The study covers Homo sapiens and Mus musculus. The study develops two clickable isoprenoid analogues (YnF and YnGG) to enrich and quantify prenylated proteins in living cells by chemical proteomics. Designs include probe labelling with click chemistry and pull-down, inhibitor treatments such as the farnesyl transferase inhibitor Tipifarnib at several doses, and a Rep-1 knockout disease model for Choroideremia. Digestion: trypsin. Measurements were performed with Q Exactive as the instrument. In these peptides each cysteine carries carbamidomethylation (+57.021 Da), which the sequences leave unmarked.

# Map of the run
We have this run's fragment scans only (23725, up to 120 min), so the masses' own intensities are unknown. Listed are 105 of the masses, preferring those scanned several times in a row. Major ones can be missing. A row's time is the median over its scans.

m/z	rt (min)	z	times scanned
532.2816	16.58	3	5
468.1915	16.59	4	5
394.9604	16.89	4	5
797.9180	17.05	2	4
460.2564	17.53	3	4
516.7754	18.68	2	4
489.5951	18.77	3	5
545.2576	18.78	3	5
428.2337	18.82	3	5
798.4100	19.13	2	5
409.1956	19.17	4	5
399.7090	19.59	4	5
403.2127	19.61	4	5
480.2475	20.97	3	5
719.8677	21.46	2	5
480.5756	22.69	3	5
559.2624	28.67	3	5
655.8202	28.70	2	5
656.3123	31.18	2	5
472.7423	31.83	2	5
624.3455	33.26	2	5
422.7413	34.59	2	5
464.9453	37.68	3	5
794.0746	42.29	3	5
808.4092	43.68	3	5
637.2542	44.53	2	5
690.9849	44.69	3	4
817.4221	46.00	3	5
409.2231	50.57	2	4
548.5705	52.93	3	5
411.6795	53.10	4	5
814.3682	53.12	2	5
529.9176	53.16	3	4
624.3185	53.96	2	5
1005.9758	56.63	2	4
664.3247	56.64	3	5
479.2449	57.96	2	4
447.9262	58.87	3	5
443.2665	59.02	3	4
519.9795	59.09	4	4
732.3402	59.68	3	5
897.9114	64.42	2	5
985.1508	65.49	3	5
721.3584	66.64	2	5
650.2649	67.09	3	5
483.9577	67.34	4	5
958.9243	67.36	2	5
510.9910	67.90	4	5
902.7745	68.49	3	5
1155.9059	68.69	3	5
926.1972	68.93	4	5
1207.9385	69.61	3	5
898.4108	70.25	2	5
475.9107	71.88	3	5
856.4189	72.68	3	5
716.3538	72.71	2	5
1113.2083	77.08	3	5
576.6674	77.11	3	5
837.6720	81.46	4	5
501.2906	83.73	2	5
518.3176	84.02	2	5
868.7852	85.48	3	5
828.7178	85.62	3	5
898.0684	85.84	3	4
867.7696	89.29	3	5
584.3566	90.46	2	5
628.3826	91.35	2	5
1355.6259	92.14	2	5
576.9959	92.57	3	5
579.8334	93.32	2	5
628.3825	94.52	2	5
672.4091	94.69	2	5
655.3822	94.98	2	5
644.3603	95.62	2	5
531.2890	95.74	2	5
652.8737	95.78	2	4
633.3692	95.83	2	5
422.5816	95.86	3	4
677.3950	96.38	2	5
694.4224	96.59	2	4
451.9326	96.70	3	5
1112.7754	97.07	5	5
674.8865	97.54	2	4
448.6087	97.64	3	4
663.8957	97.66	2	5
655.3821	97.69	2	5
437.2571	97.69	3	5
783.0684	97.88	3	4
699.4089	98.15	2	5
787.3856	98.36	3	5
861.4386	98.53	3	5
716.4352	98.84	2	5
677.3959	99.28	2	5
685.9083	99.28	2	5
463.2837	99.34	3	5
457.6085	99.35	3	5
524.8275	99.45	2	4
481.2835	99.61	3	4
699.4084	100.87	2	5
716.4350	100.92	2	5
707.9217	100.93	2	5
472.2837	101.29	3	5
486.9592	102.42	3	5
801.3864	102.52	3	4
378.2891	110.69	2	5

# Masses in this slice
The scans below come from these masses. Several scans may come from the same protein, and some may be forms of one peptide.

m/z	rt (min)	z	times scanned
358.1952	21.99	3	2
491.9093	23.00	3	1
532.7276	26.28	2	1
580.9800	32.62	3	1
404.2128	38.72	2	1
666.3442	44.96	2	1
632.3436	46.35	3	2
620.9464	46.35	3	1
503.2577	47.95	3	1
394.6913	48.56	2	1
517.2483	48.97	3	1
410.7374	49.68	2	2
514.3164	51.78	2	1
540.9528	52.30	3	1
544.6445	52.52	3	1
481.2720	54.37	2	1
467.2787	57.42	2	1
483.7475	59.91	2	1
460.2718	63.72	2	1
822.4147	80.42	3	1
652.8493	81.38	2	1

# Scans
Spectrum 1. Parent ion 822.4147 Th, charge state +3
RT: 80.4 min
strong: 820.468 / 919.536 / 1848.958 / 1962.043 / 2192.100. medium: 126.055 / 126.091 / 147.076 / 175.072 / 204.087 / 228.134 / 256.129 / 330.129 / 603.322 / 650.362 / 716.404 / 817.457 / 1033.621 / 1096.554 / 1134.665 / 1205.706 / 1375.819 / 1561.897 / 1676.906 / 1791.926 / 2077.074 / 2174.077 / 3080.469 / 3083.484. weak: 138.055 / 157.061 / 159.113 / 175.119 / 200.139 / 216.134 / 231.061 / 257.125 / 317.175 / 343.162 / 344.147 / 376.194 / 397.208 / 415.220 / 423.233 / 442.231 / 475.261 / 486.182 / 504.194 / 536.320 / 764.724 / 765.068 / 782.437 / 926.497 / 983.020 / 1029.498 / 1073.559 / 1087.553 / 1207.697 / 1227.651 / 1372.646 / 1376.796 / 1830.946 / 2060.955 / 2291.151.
Plausible peptides: {"SSVN[Deamidated]DIGDDWKATRVGINIFTR": "firm"}
Source protein: Avidin (AVD, P02701, Gallus gallus), a common contaminant
Fragment ions: 147.076 is a2; 157.061 is b2-H2O; 175.072 is b2; 175.119 is y1; 200.139 is internal KA; 228.134 is internal IN; 231.061 is internal N[Deamidated]D; 256.129 is b3-H2O; 317.175 is y5-NH3^2+; 330.129 is internal VN[Deamidated]D; 344.147 is internal N[Deamidated]DI; 423.233 is y3; 486.182 is b5-H2O; 504.194 is b5; 536.320 is y4; 650.362 is y5; 820.468 is y7; 919.536 is y8; 1087.553 is y19-H2O^2+; 1096.554 is y19^2+; 1375.819 is y12; 1561.897 is y13; 1676.906 is y14; 1791.926 is y15; 1830.946 is y16-H2O; 1848.958 is y16; 1962.043 is y17; 2077.074 is y18; 2174.077 is y19-H2O; 2192.100 is y19; 2291.151 is b21

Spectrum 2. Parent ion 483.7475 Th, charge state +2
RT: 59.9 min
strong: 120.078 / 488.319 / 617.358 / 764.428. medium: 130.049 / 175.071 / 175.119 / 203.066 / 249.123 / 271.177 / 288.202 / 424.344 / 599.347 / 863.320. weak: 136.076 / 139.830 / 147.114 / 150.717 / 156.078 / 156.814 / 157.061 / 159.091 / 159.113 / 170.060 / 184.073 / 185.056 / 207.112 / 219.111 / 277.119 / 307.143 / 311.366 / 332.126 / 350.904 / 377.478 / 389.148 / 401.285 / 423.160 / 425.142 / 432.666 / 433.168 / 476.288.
Plausible peptides: {"DSFESILR": "firm"}
Source protein: Putative pre-mRNA-splicing factor ATP-dependent RNA helicase DHX32 (DHX32, Q7L7V1)
Fragment ions: 120.078 is imm F; 175.071 is a2; 175.119 is y1; 185.056 is b2-H2O; 203.066 is b2; 249.123 is internal FE-CO; 271.177 is y2-NH3; 277.119 is internal FE; 288.202 is y2; 332.126 is b3-H2O; 401.285 is y3; 488.319 is y4; 599.347 is y5-H2O; 617.358 is y5; 764.428 is y6

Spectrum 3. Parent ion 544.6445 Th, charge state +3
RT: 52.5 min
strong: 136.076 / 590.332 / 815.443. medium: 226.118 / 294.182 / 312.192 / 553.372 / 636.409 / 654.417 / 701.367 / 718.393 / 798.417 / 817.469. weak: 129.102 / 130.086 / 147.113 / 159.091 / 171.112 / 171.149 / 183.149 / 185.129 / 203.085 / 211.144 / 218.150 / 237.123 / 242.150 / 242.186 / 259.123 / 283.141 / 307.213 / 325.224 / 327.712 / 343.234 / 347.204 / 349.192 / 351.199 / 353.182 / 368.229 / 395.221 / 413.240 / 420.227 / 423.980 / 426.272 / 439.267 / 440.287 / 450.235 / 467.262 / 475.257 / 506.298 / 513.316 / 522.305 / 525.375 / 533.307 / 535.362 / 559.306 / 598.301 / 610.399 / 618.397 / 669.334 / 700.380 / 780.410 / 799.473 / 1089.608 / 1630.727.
Plausible peptides: {"KLTPITYPQGLAMAK": "firm"}
Source protein: Ras-related C3 botulinum toxin substrate 1 (RAC1, P63000)
Fragment ions: 129.102 is y1-H2O; 130.086 is y1-NH3; 136.076 is imm Y; 147.113 is y1; 171.112 is internal GL; 183.149 is internal PI-CO; 185.129 is internal LA; 203.085 is internal AM; 211.144 is internal PI; 218.150 is y2; 226.118 is internal PQ; 242.150 is internal GLA; 242.186 is b2; 283.141 is internal PQG; 294.182 is internal LTP-H2O; 312.192 is internal LTP; 325.224 is b3-H2O; 327.712 is b6^2+; 343.234 is b3; 349.192 is y3; 413.240 is internal TPIT; 420.227 is y4; 440.287 is b4; 467.262 is internal PQGLA; 475.257 is internal PITY; 525.375 is a5; 533.307 is y5; 535.362 is b5-H2O; 553.372 is b5; 590.332 is y6; 598.301 is internal PQGLAM; 636.409 is b6-H2O; 654.417 is b6; 701.367 is y7-NH3; 718.393 is y7; 798.417 is y8-NH3; 799.473 is b7-H2O; 815.443 is y8

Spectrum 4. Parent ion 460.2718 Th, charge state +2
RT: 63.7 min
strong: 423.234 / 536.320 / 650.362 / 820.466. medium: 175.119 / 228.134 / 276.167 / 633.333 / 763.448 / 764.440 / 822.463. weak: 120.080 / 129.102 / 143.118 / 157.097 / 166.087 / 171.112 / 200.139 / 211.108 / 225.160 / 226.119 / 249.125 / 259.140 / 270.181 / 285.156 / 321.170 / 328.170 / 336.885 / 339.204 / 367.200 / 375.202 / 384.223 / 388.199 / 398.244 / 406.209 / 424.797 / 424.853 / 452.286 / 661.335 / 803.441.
Compared with scan 1, the neutral mass is about 1545.69 Da lighter. The peaks in common include that scan's y1, y3, y4, y5 and y7.
Plausible peptides: {"VGINIFTR": "firm"}
Source protein: Avidin (AVD, P02701, Gallus gallus), a common contaminant
Fragment ions: 120.080 is imm F; 129.102 is a2; 143.118 is internal GI-CO; 157.097 is b2; 171.112 is internal GI; 175.119 is y1; 200.139 is internal IN-CO; 228.134 is internal IN; 249.125 is internal FT; 259.140 is y2-NH3; 270.181 is b3; 276.167 is y2; 285.156 is internal GIN; 367.200 is b4-NH3; 375.202 is internal NIF; 384.223 is b4; 406.209 is y3-NH3; 423.234 is y3; 536.320 is y4; 633.333 is y5-NH3; 650.362 is y5; 763.448 is y6; 803.441 is y7-NH3; 820.466 is y7

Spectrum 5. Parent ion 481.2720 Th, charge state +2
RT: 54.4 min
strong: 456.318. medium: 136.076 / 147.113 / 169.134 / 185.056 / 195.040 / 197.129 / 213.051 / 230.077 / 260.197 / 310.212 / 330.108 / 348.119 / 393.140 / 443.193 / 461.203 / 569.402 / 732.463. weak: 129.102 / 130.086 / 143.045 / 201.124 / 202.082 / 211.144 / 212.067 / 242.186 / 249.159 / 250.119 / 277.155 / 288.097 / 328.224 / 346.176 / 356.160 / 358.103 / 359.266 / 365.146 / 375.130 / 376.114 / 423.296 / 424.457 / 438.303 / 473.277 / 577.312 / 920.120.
Plausible peptides: {"DNYIPVIK": "firm"}
Source protein: Rho-related BTB domain-containing protein 3 (RHOBTB3, O94955)
Fragment ions: 129.102 is y1-H2O; 130.086 is y1-NH3; 136.076 is imm Y; 147.113 is y1; 169.134 is internal PV-CO; 197.129 is internal PV; 202.082 is a2; 211.144 is internal IP; 212.067 is b2-H2O; 213.051 is b2-NH3; 230.077 is b2; 242.186 is y2-H2O; 249.159 is internal YI-CO; 260.197 is y2; 277.155 is internal YI; 310.212 is internal IPV; 359.266 is y3; 365.146 is a3; 375.130 is b3-H2O; 376.114 is b3-NH3; 393.140 is b3; 423.296 is internal IPVI; 456.318 is y4; 473.277 is internal YIPV; 569.402 is y5; 732.463 is y6

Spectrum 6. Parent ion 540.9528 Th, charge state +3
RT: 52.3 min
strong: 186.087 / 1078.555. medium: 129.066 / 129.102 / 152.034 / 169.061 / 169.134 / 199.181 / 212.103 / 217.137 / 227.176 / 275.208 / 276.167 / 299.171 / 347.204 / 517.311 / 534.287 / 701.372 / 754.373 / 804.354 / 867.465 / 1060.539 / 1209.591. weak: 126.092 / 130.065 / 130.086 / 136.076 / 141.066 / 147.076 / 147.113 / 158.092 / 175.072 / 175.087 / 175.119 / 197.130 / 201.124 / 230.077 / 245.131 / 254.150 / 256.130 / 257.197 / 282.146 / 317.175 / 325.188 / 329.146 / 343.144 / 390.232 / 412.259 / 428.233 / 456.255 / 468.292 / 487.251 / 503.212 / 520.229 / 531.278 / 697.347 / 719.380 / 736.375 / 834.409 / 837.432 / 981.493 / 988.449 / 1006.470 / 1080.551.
Plausible peptides: {"GQILMPNIGYGSN[Deamidated]KK": "firm"}
Source protein: Large ribosomal subunit protein eL32 (RPL32, P62910)
Fragment ions: 129.102 is y1-H2O; 130.086 is y1-NH3; 136.076 is imm Y; 147.113 is y1; 158.092 is a2; 169.061 is b2-NH3; 186.087 is b2; 199.181 is internal IL-CO; 212.103 is internal PN; 217.137 is internal LM-CO; 227.176 is internal IL; 245.131 is internal LM; 257.197 is y2-H2O; 275.208 is y2; 282.146 is b3-NH3; 299.171 is b3; 325.188 is internal PNI; 343.144 is internal MPN; 390.232 is y3; 412.259 is b4; 534.287 is y5; 697.347 is y6; 736.375 is b7-H2O; 754.373 is y7; 867.465 is b8; 981.493 is y9; 1060.539 is y10-H2O; 1078.555 is y10; 1209.591 is y11

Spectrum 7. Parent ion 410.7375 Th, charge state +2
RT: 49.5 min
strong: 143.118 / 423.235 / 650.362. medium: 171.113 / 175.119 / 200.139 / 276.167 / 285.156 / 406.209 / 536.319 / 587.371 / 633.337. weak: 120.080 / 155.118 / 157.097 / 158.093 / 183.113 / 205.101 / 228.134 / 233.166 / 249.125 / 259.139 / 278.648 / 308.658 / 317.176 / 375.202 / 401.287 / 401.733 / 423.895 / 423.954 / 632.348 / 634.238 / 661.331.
Compared with scan 4, the neutral mass is about 99.07 Da lighter. Shared peaks include that scan's y1, y2, y3, y4 and y5. Shifted by that mass: scan 4's b3 to 171.113 (b2 here), b4 to 285.156 (b3 here).
Plausible peptides: {"GINIFTR": "firm"}
Source protein: Avidin (AVD, P02701, Gallus gallus), a common contaminant
Fragment ions: 120.080 is imm F; 143.118 is a2; 158.093 is y1-NH3; 171.113 is b2; 175.119 is y1; 200.139 is internal IN-CO; 228.134 is internal IN; 249.125 is internal FT; 259.139 is y2-NH3; 276.167 is y2; 285.156 is b3; 375.202 is internal NIF; 401.733 is parent-H2O^2+; 406.209 is y3-NH3; 423.235 is y3; 536.319 is y4; 632.348 is y5-H2O; 633.337 is y5-NH3; 650.362 is y5

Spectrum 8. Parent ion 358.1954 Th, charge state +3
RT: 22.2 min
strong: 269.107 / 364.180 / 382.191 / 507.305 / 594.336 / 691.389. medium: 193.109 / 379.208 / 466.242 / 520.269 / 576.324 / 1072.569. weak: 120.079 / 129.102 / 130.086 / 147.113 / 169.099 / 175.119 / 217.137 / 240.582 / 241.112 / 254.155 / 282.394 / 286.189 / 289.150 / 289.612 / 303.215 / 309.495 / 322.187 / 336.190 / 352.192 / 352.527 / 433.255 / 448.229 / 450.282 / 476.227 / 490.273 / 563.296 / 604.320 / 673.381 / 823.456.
Plausible peptides: {"HMLPSGFRK": "firm"}
Source protein: Large ribosomal subunit protein eL32 (RPL32, P62910)
Fragment ions: 120.079 is imm F; 129.102 is y1-H2O; 130.086 is y1-NH3; 147.113 is y1; 241.112 is a2; 254.155 is y4^2+; 269.107 is b2; 286.189 is y2-NH3; 303.215 is y2; 352.192 is parent-H2O^3+; 364.180 is b3-H2O; 382.191 is b3; 433.255 is y3-NH3; 448.229 is internal SGFR; 450.282 is y3; 490.273 is y4-NH3; 507.305 is y4; 576.324 is y5-H2O; 594.336 is y5; 673.381 is y6-H2O; 691.389 is y6; 1072.569 is parent

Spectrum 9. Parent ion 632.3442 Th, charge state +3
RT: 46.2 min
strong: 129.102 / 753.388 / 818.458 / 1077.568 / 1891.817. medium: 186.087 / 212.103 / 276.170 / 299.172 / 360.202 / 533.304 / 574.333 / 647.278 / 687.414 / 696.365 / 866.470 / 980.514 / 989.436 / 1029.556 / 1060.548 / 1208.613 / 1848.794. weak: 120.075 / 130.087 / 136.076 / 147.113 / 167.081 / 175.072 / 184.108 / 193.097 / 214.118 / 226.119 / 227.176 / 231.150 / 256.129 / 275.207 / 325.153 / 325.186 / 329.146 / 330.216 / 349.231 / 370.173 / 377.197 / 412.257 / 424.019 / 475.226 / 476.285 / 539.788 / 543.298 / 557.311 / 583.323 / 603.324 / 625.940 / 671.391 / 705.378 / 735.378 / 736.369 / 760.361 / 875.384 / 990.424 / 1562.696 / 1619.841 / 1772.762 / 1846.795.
Plausible peptides: {"FKGQILMPNIGYGSNKK": "firm"}
Source protein: Large ribosomal subunit protein eL32 (RPL32, P62910)
Fragment ions: 129.102 is y1-H2O; 130.087 is y1-NH3; 136.076 is imm Y; 147.113 is y1; 184.108 is internal PN-CO; 186.087 is internal GQ; 212.103 is internal PN; 227.176 is internal IL; 275.207 is y2; 276.170 is b2; 299.172 is internal GQI; 325.186 is internal PNI; 377.197 is y7^2+; 412.257 is internal GQIL; 476.285 is y4; 533.304 is y5; 557.311 is b5-NH3; 574.333 is b5; 583.323 is y16^3+; 687.414 is b6; 696.365 is y6; 735.378 is y7-H2O; 753.388 is y7; 818.458 is b7; 866.470 is y8; 980.514 is y9; 1029.556 is b9; 1060.548 is y10-NH3; 1077.568 is y10; 1208.613 is y11; 1619.841 is y15

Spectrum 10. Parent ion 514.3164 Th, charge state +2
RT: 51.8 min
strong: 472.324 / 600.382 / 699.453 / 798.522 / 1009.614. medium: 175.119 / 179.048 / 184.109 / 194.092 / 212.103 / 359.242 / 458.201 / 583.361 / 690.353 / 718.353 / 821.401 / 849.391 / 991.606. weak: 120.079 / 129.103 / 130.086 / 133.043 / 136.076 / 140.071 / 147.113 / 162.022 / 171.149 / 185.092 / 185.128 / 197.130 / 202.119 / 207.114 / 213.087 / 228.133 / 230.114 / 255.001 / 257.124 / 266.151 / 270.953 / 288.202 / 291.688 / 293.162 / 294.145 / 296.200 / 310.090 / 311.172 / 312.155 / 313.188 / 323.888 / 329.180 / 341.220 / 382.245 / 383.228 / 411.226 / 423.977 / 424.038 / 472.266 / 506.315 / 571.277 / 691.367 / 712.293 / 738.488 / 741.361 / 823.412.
Plausible peptides: {"QTVVQLALR": "firm"}
Source protein: Putative pre-mRNA-splicing factor ATP-dependent RNA helicase DHX32 (DHX32, Q7L7V1)
Fragment ions: 175.119 is y1; 185.128 is internal LA; 202.119 is a2; 212.103 is b2-H2O; 213.087 is b2-NH3; 228.133 is internal VQ; 230.114 is b2; 288.202 is y2; 311.172 is b3-H2O; 312.155 is b3-NH3; 313.188 is internal QLA; 329.180 is b3; 341.220 is internal VQL; 359.242 is y3; 411.226 is b4-NH3; 472.324 is y4; 583.361 is y5-NH3; 600.382 is y5; 699.453 is y6; 798.522 is y7

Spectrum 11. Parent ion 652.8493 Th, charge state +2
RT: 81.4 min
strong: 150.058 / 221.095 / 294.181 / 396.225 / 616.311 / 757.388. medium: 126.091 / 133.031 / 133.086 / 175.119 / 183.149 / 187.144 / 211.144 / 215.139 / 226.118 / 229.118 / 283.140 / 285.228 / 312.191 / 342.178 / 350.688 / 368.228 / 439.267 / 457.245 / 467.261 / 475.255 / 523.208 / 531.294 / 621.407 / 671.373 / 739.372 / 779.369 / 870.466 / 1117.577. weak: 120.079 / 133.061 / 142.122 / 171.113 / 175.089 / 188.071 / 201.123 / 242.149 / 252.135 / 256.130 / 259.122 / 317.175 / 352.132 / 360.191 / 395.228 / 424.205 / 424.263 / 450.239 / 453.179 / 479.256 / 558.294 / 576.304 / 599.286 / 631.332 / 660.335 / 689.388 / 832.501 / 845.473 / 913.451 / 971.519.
Plausible peptides: {"LTPITYPQGLAM": "firm"}
Source protein: Ras-related C3 botulinum toxin substrate 1 (RAC1, P63000)
Fragment ions: 150.058 is y1; 187.144 is a2; 215.139 is b2; 221.095 is y2; 242.149 is internal GLA; 283.140 is internal PQG; 294.181 is b3-H2O; 312.191 is b3; 396.225 is internal PQGL; 467.261 is internal PQGLA; 475.255 is internal PITY; 599.286 is y6-NH3; 616.311 is y6; 671.373 is b6-H2O; 689.388 is b6; 779.369 is y7; 971.519 is b9

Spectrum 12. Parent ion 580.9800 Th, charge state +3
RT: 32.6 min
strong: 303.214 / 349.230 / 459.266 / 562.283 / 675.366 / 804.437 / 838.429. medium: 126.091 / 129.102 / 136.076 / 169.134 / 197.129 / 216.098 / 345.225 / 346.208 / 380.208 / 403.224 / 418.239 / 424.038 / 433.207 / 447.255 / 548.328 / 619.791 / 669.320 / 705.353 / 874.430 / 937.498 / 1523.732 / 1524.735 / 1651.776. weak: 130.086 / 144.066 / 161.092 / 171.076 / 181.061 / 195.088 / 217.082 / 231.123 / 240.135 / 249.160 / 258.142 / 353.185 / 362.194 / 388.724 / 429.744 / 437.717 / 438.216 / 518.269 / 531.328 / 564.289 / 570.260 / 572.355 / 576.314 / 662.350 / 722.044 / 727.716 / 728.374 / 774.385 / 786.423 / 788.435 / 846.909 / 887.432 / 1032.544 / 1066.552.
Plausible peptides: {"NKHPVEVVYLSEAQK": "firm"}
Source protein: Putative pre-mRNA-splicing factor ATP-dependent RNA helicase DHX32 (DHX32, Q7L7V1)
Fragment ions: 129.102 is y1-H2O; 130.086 is y1-NH3; 136.076 is imm Y; 169.134 is internal PV-CO; 197.129 is internal PV; 217.082 is internal SE; 258.142 is y2-NH3; 346.208 is y3; 353.185 is b6^2+; 362.194 is b3-H2O; 380.208 is b3; 562.283 is y5; 675.366 is y6; 786.423 is b7-H2O; 804.437 is b7; 838.429 is y7; 937.498 is y8

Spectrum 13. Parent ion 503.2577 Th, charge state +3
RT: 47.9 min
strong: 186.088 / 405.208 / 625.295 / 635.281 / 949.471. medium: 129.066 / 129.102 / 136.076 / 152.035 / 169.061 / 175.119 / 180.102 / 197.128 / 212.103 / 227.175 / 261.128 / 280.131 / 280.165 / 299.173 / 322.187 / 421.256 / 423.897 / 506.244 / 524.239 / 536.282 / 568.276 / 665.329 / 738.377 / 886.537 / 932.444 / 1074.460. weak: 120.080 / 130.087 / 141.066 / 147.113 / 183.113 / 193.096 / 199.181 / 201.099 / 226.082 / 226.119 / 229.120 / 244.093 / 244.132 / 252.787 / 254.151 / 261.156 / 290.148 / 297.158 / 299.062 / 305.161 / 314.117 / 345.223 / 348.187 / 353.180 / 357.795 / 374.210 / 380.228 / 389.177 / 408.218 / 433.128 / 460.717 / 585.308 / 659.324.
Relative to scan 6, this peptide measures about 113.09 Da lighter. The peaks in common include scan 6's b2, b3 and y1.
Plausible peptides: {"GQILM[Oxidation]PNIGYGSNK": "firm"}
Source protein: Large ribosomal subunit protein eL32 (RPL32, P62910)
Fragment ions: 129.102 is y1-H2O; 130.087 is y1-NH3; 136.076 is imm Y; 147.113 is y1; 169.061 is b2-NH3; 186.088 is b2; 199.181 is internal IL-CO; 212.103 is internal PN; 227.175 is internal IL; 244.132 is y2-NH3; 261.128 is internal LM[Oxidation]; 261.156 is y2; 299.173 is b3; 348.187 is y3; 374.210 is internal ILM[Oxidation]; 405.208 is y4; 568.276 is y5; 625.295 is y6; 738.377 is y7; 932.444 is y9-NH3; 949.471 is y9

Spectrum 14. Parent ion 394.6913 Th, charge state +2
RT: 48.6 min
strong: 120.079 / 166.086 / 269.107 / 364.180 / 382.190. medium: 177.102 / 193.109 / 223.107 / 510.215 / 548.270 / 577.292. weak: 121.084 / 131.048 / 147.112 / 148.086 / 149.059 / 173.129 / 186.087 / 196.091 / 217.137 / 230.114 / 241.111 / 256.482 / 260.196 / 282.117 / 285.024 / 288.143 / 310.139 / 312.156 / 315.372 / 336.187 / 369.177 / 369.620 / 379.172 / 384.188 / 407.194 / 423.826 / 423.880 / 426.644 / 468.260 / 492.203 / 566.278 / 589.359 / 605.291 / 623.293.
Compared with scan 8, the neutral mass is about 284.20 Da lighter. Shared peaks include scan 8's b2 and b3. Shifted by that mass: scan 8's y3 to 166.086 (y1 here), y4 to 223.107 (y2 here), y5 to 310.139 (y3 here), y6 to 407.194 (y4 here).
Plausible peptides: {"HMLPSGF": "good"}
Source protein: Large ribosomal subunit protein eL32 (RPL32, P62910)
Fragment ions: 120.079 is imm F; 166.086 is y1; 223.107 is y2; 241.111 is a2; 269.107 is b2; 310.139 is y3; 312.156 is b6^2+; 364.180 is b3-H2O; 382.190 is b3; 407.194 is y4; 548.270 is b5-H2O; 566.278 is b5; 605.291 is b6-H2O; 623.293 is b6

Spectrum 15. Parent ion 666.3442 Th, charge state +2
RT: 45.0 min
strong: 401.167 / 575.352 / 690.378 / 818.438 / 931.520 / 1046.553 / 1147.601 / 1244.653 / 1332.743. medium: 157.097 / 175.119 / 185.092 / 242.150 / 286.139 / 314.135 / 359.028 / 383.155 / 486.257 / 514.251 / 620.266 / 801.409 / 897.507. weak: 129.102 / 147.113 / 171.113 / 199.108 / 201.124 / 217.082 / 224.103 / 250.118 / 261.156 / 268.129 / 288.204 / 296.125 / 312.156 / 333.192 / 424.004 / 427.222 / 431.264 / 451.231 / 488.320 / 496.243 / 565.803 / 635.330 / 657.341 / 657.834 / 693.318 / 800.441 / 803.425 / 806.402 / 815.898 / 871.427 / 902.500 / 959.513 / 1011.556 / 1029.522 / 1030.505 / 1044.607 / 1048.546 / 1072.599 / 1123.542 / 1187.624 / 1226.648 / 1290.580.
Plausible peptides: {"SPTDIQDSSIIR": "firm"}
Source protein: Rho-related BTB domain-containing protein 3 (RHOBTB3, O94955)
Fragment ions: 157.097 is a2; 171.113 is internal PT-CO; 175.119 is y1; 185.092 is b2; 199.108 is internal PT; 201.124 is internal SI; 217.082 is internal TD; 242.150 is internal IQ; 268.129 is b3-H2O; 286.139 is b3; 288.204 is y2; 296.125 is internal PTD-H2O; 314.135 is internal PTD; 383.155 is b4-H2O; 401.167 is b4; 427.222 is internal PTDI; 486.257 is a5; 488.320 is y4; 496.243 is b5-H2O; 514.251 is b5; 575.352 is y5; 657.341 is parent-H2O^2+; 657.834 is parent-NH3^2+; 690.378 is y6; 801.409 is y7-NH3; 818.438 is y7; 931.520 is y8; 1029.522 is y9-NH3; 1046.553 is y9; 1147.601 is y10; 1226.648 is y11-H2O; 1244.653 is y11

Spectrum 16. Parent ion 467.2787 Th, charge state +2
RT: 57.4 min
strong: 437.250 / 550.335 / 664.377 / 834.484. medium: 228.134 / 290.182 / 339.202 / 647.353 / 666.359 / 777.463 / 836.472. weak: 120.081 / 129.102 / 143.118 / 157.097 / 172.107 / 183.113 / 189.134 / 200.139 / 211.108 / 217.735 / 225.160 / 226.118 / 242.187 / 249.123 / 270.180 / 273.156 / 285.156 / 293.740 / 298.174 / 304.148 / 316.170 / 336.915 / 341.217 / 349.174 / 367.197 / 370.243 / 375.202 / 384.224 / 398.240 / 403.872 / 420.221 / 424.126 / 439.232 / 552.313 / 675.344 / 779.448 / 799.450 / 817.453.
Against scan 4, this peptide measures about 14.01 Da heavier. Recurring here: that scan's b2, b3 and b4. Shifted by that mass: scan 4's y1 to 189.134, y2 to 290.182, y3 to 437.250, y4 to 550.335, y5 to 664.377.
Plausible peptides: {"VGINIFTR[Methyl]": "good"}
Source protein: Avidin (AVD, P02701, Gallus gallus), a common contaminant
Fragment ions: 120.081 is imm F; 129.102 is a2; 157.097 is b2; 172.107 is y1-NH3; 189.134 is y1; 200.139 is internal IN-CO; 228.134 is internal IN; 242.187 is a3; 249.123 is internal FT; 270.180 is b3; 273.156 is y2-NH3; 285.156 is internal GIN; 290.182 is y2; 341.217 is internal INI; 367.197 is b4-NH3; 375.202 is internal NIF; 384.224 is b4; 398.240 is internal GINI; 420.221 is y3-NH3; 437.250 is y3; 550.335 is y4; 647.353 is y5-NH3; 664.377 is y5; 777.463 is y6; 817.453 is y7-NH3; 834.484 is y7

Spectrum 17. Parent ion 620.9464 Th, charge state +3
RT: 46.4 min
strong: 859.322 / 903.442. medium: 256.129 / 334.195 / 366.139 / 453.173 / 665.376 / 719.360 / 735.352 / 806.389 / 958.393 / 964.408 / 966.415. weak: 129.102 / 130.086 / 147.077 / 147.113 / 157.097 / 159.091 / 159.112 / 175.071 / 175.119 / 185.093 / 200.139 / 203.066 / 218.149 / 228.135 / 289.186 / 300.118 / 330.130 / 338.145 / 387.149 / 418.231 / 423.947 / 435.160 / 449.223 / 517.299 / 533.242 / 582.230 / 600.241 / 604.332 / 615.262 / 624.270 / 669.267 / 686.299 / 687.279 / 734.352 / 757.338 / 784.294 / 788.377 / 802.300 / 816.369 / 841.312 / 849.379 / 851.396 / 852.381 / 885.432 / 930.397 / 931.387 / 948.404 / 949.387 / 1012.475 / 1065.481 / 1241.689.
Plausible peptides: {"[Acetyl]-ADHSFSDGVPSDSVEAAK": "firm"}
Source protein: Nucleosome assembly protein 1-like 4 (NAP1L4, Q99733)
Fragment ions: 129.102 is y1-H2O; 130.086 is y1-NH3; 147.113 is y1; 157.097 is internal GV; 175.071 is internal SD-CO; 185.093 is internal PS; 200.139 is y2-H2O; 203.066 is internal SD; 218.149 is y2; 289.186 is y3; 300.118 is internal PSD; 338.145 is a3; 366.139 is b3; 387.149 is internal PSDS; 418.231 is y4; 435.160 is b4-H2O; 453.173 is b4; 517.299 is y5; 582.230 is b5-H2O; 600.241 is b5; 604.332 is y6; 615.262 is parent-NH3^3+; 669.267 is b6-H2O; 687.279 is b6; 719.360 is y7; 784.294 is b7-H2O; 788.377 is y8-H2O; 802.300 is b7; 806.389 is y8; 841.312 is b8-H2O; 859.322 is b8; 885.432 is y9-H2O; 903.442 is y9; 930.397 is a9; 958.393 is b9

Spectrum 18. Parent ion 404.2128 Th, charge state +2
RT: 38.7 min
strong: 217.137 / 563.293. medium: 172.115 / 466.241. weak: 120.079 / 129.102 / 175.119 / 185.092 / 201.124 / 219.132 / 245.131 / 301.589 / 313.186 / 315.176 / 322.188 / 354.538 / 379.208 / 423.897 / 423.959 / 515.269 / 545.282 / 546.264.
Plausible peptides: {"MLPSGFR": "firm"}
Source protein: Large ribosomal subunit protein eL32 (RPL32, P62910)
Fragment ions: 120.079 is imm F; 175.119 is y1; 185.092 is internal PS; 217.137 is a2; 245.131 is b2; 322.188 is y2; 379.208 is y3; 466.241 is y4; 545.282 is y5-H2O; 546.264 is y5-NH3; 563.293 is y5

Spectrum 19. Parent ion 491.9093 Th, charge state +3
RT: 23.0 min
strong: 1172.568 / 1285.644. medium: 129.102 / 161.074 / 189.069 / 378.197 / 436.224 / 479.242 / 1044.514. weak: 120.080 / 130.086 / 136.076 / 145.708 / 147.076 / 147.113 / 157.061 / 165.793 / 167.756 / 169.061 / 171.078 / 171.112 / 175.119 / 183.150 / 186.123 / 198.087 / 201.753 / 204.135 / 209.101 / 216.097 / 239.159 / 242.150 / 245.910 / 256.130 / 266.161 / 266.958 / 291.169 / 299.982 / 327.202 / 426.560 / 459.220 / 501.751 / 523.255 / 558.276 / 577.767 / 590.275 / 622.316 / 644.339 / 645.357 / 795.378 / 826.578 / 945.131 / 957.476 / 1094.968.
Plausible peptides: {"GMLGASPNRPDSSGK": "firm"}
Source protein: Protein FAM219B (FAM219B, Q5XKK7)
Fragment ions: 129.102 is y1-H2O; 130.086 is y1-NH3; 147.113 is y1; 161.074 is a2; 171.112 is internal LG; 186.123 is y2-H2O; 189.069 is b2; 198.087 is internal GAS-H2O; 204.135 is y2; 216.097 is internal GAS; 242.150 is internal LGA; 256.130 is internal ASP; 291.169 is y3; 378.197 is y4; 479.242 is y9^2+; 558.276 is y11^2+; 590.275 is y6; 957.476 is y9; 1044.514 is y10; 1172.568 is y12; 1285.644 is y13

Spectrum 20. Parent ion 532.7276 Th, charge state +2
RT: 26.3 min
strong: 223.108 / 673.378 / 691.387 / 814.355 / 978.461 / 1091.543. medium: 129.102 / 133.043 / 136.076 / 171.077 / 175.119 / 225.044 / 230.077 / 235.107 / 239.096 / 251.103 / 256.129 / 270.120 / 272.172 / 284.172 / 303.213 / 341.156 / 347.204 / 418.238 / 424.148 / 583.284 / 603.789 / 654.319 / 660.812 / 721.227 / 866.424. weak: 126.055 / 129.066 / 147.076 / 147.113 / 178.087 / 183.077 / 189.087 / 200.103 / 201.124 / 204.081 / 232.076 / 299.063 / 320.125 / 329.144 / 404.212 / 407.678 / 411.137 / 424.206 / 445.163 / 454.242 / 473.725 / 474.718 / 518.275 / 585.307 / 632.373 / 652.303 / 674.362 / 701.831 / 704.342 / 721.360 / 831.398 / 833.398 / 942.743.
Plausible peptides: {"SYCAEIAHN": "firm"}
Source protein: Large ribosomal subunit protein eL32 (RPL32, P62910)
Fragment ions: 133.043 is imm C(cam); 136.076 is imm Y; 223.108 is a2; 251.103 is b2; 270.120 is y2; 341.156 is y3; 407.678 is y7^2+; 411.137 is b3; 454.242 is y4; 583.284 is y5; 654.319 is y6; 814.355 is y7

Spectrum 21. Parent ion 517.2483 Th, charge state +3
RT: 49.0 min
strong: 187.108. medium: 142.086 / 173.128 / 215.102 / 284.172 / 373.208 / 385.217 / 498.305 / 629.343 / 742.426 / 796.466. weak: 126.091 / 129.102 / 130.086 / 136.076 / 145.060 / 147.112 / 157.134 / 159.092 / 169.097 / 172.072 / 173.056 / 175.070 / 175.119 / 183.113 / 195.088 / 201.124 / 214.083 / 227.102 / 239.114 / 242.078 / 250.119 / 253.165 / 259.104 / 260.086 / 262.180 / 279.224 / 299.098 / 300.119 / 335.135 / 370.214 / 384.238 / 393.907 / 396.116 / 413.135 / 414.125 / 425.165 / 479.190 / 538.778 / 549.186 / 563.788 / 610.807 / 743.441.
Plausible peptides: {"DVDGSGNYLMLTHK": "firm"}
Source protein: Putative pre-mRNA-splicing factor ATP-dependent RNA helicase DHX32 (DHX32, Q7L7V1)
Fragment ions: 129.102 is y1-H2O; 130.086 is y1-NH3; 136.076 is imm Y; 145.060 is internal GS; 147.112 is y1; 172.072 is internal GN; 173.056 is internal DG; 187.108 is a2; 215.102 is b2; 239.114 is internal TH; 242.078 is internal DGS-H2O; 259.104 is internal SGN; 260.086 is internal DGS; 284.172 is y2; 335.135 is internal GNY; 385.217 is y3; 498.305 is y4; 538.778 is y9^2+; 610.807 is y11^2+; 629.343 is y5; 742.426 is y6

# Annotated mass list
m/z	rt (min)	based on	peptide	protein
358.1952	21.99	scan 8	HMLPSGFRK	RPL32
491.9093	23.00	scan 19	GMLGASPNRPDSSGK	FAM219B
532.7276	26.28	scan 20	SYCAEIAHN	RPL32
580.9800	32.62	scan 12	NKHPVEVVYLSEAQK	DHX32
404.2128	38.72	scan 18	MLPSGFR	RPL32
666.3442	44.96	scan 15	SPTDIQDSSIIR	RHOBTB3
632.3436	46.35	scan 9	FKGQILMPNIGYGSNKK	RPL32
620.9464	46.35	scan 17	[Acetyl]-ADHSFSDGVPSDSVEAAK	NAP1L4
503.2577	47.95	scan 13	GQILM[Oxidation]PNIGYGSNK	RPL32
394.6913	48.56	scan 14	HMLPSGF	RPL32
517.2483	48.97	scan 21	DVDGSGNYLMLTHK	DHX32
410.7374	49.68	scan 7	GINIFTR	AVD of Gallus gallus, a contaminant
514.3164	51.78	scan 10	QTVVQLALR	DHX32
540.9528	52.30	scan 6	GQILMPNIGYGSN[Deamidated]KK	RPL32
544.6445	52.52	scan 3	KLTPITYPQGLAMAK	RAC1
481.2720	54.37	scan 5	DNYIPVIK	RHOBTB3
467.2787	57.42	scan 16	VGINIFTR[Methyl]	AVD of Gallus gallus, a contaminant
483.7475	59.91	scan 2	DSFESILR	DHX32
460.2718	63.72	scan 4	VGINIFTR	AVD of Gallus gallus, a contaminant
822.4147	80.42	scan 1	SSVN[Deamidated]DIGDDWKATRVGINIFTR	AVD of Gallus gallus, a contaminant
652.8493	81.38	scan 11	LTPITYPQGLAM	RAC1

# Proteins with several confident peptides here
- Scans 1, 4, 7 and 16: 3 peptides of Avidin (AVD, P02701, Gallus gallus), a common contaminant. These scans cover residues 125-146 of its 152 residues.
- Scans 2, 10, 12 and 21: 4 peptides of Putative pre-mRNA-splicing factor ATP-dependent RNA helicase DHX32 (DHX32, Q7L7V1). These scans cover residues 121-129, 239-261 and 631-644 of its 743 residues.
- Scans 3 and 11: 2 peptides of Ras-related C3 botulinum toxin substrate 1 (RAC1, P63000). These scans cover residues 133-147 of its 192 residues.
- Scans 5 and 15: 2 peptides of Rho-related BTB domain-containing protein 3 (RHOBTB3, O94955). These scans cover residues 113-120 and 289-300 of its 611 residues.
- Scans 6, 8, 9, 13, 14, 18 and 20: 7 peptides of Large ribosomal subunit protein eL32 (RPL32, P62910). These scans cover residues 49-65, 68-76 and 94-102 of its 135 residues.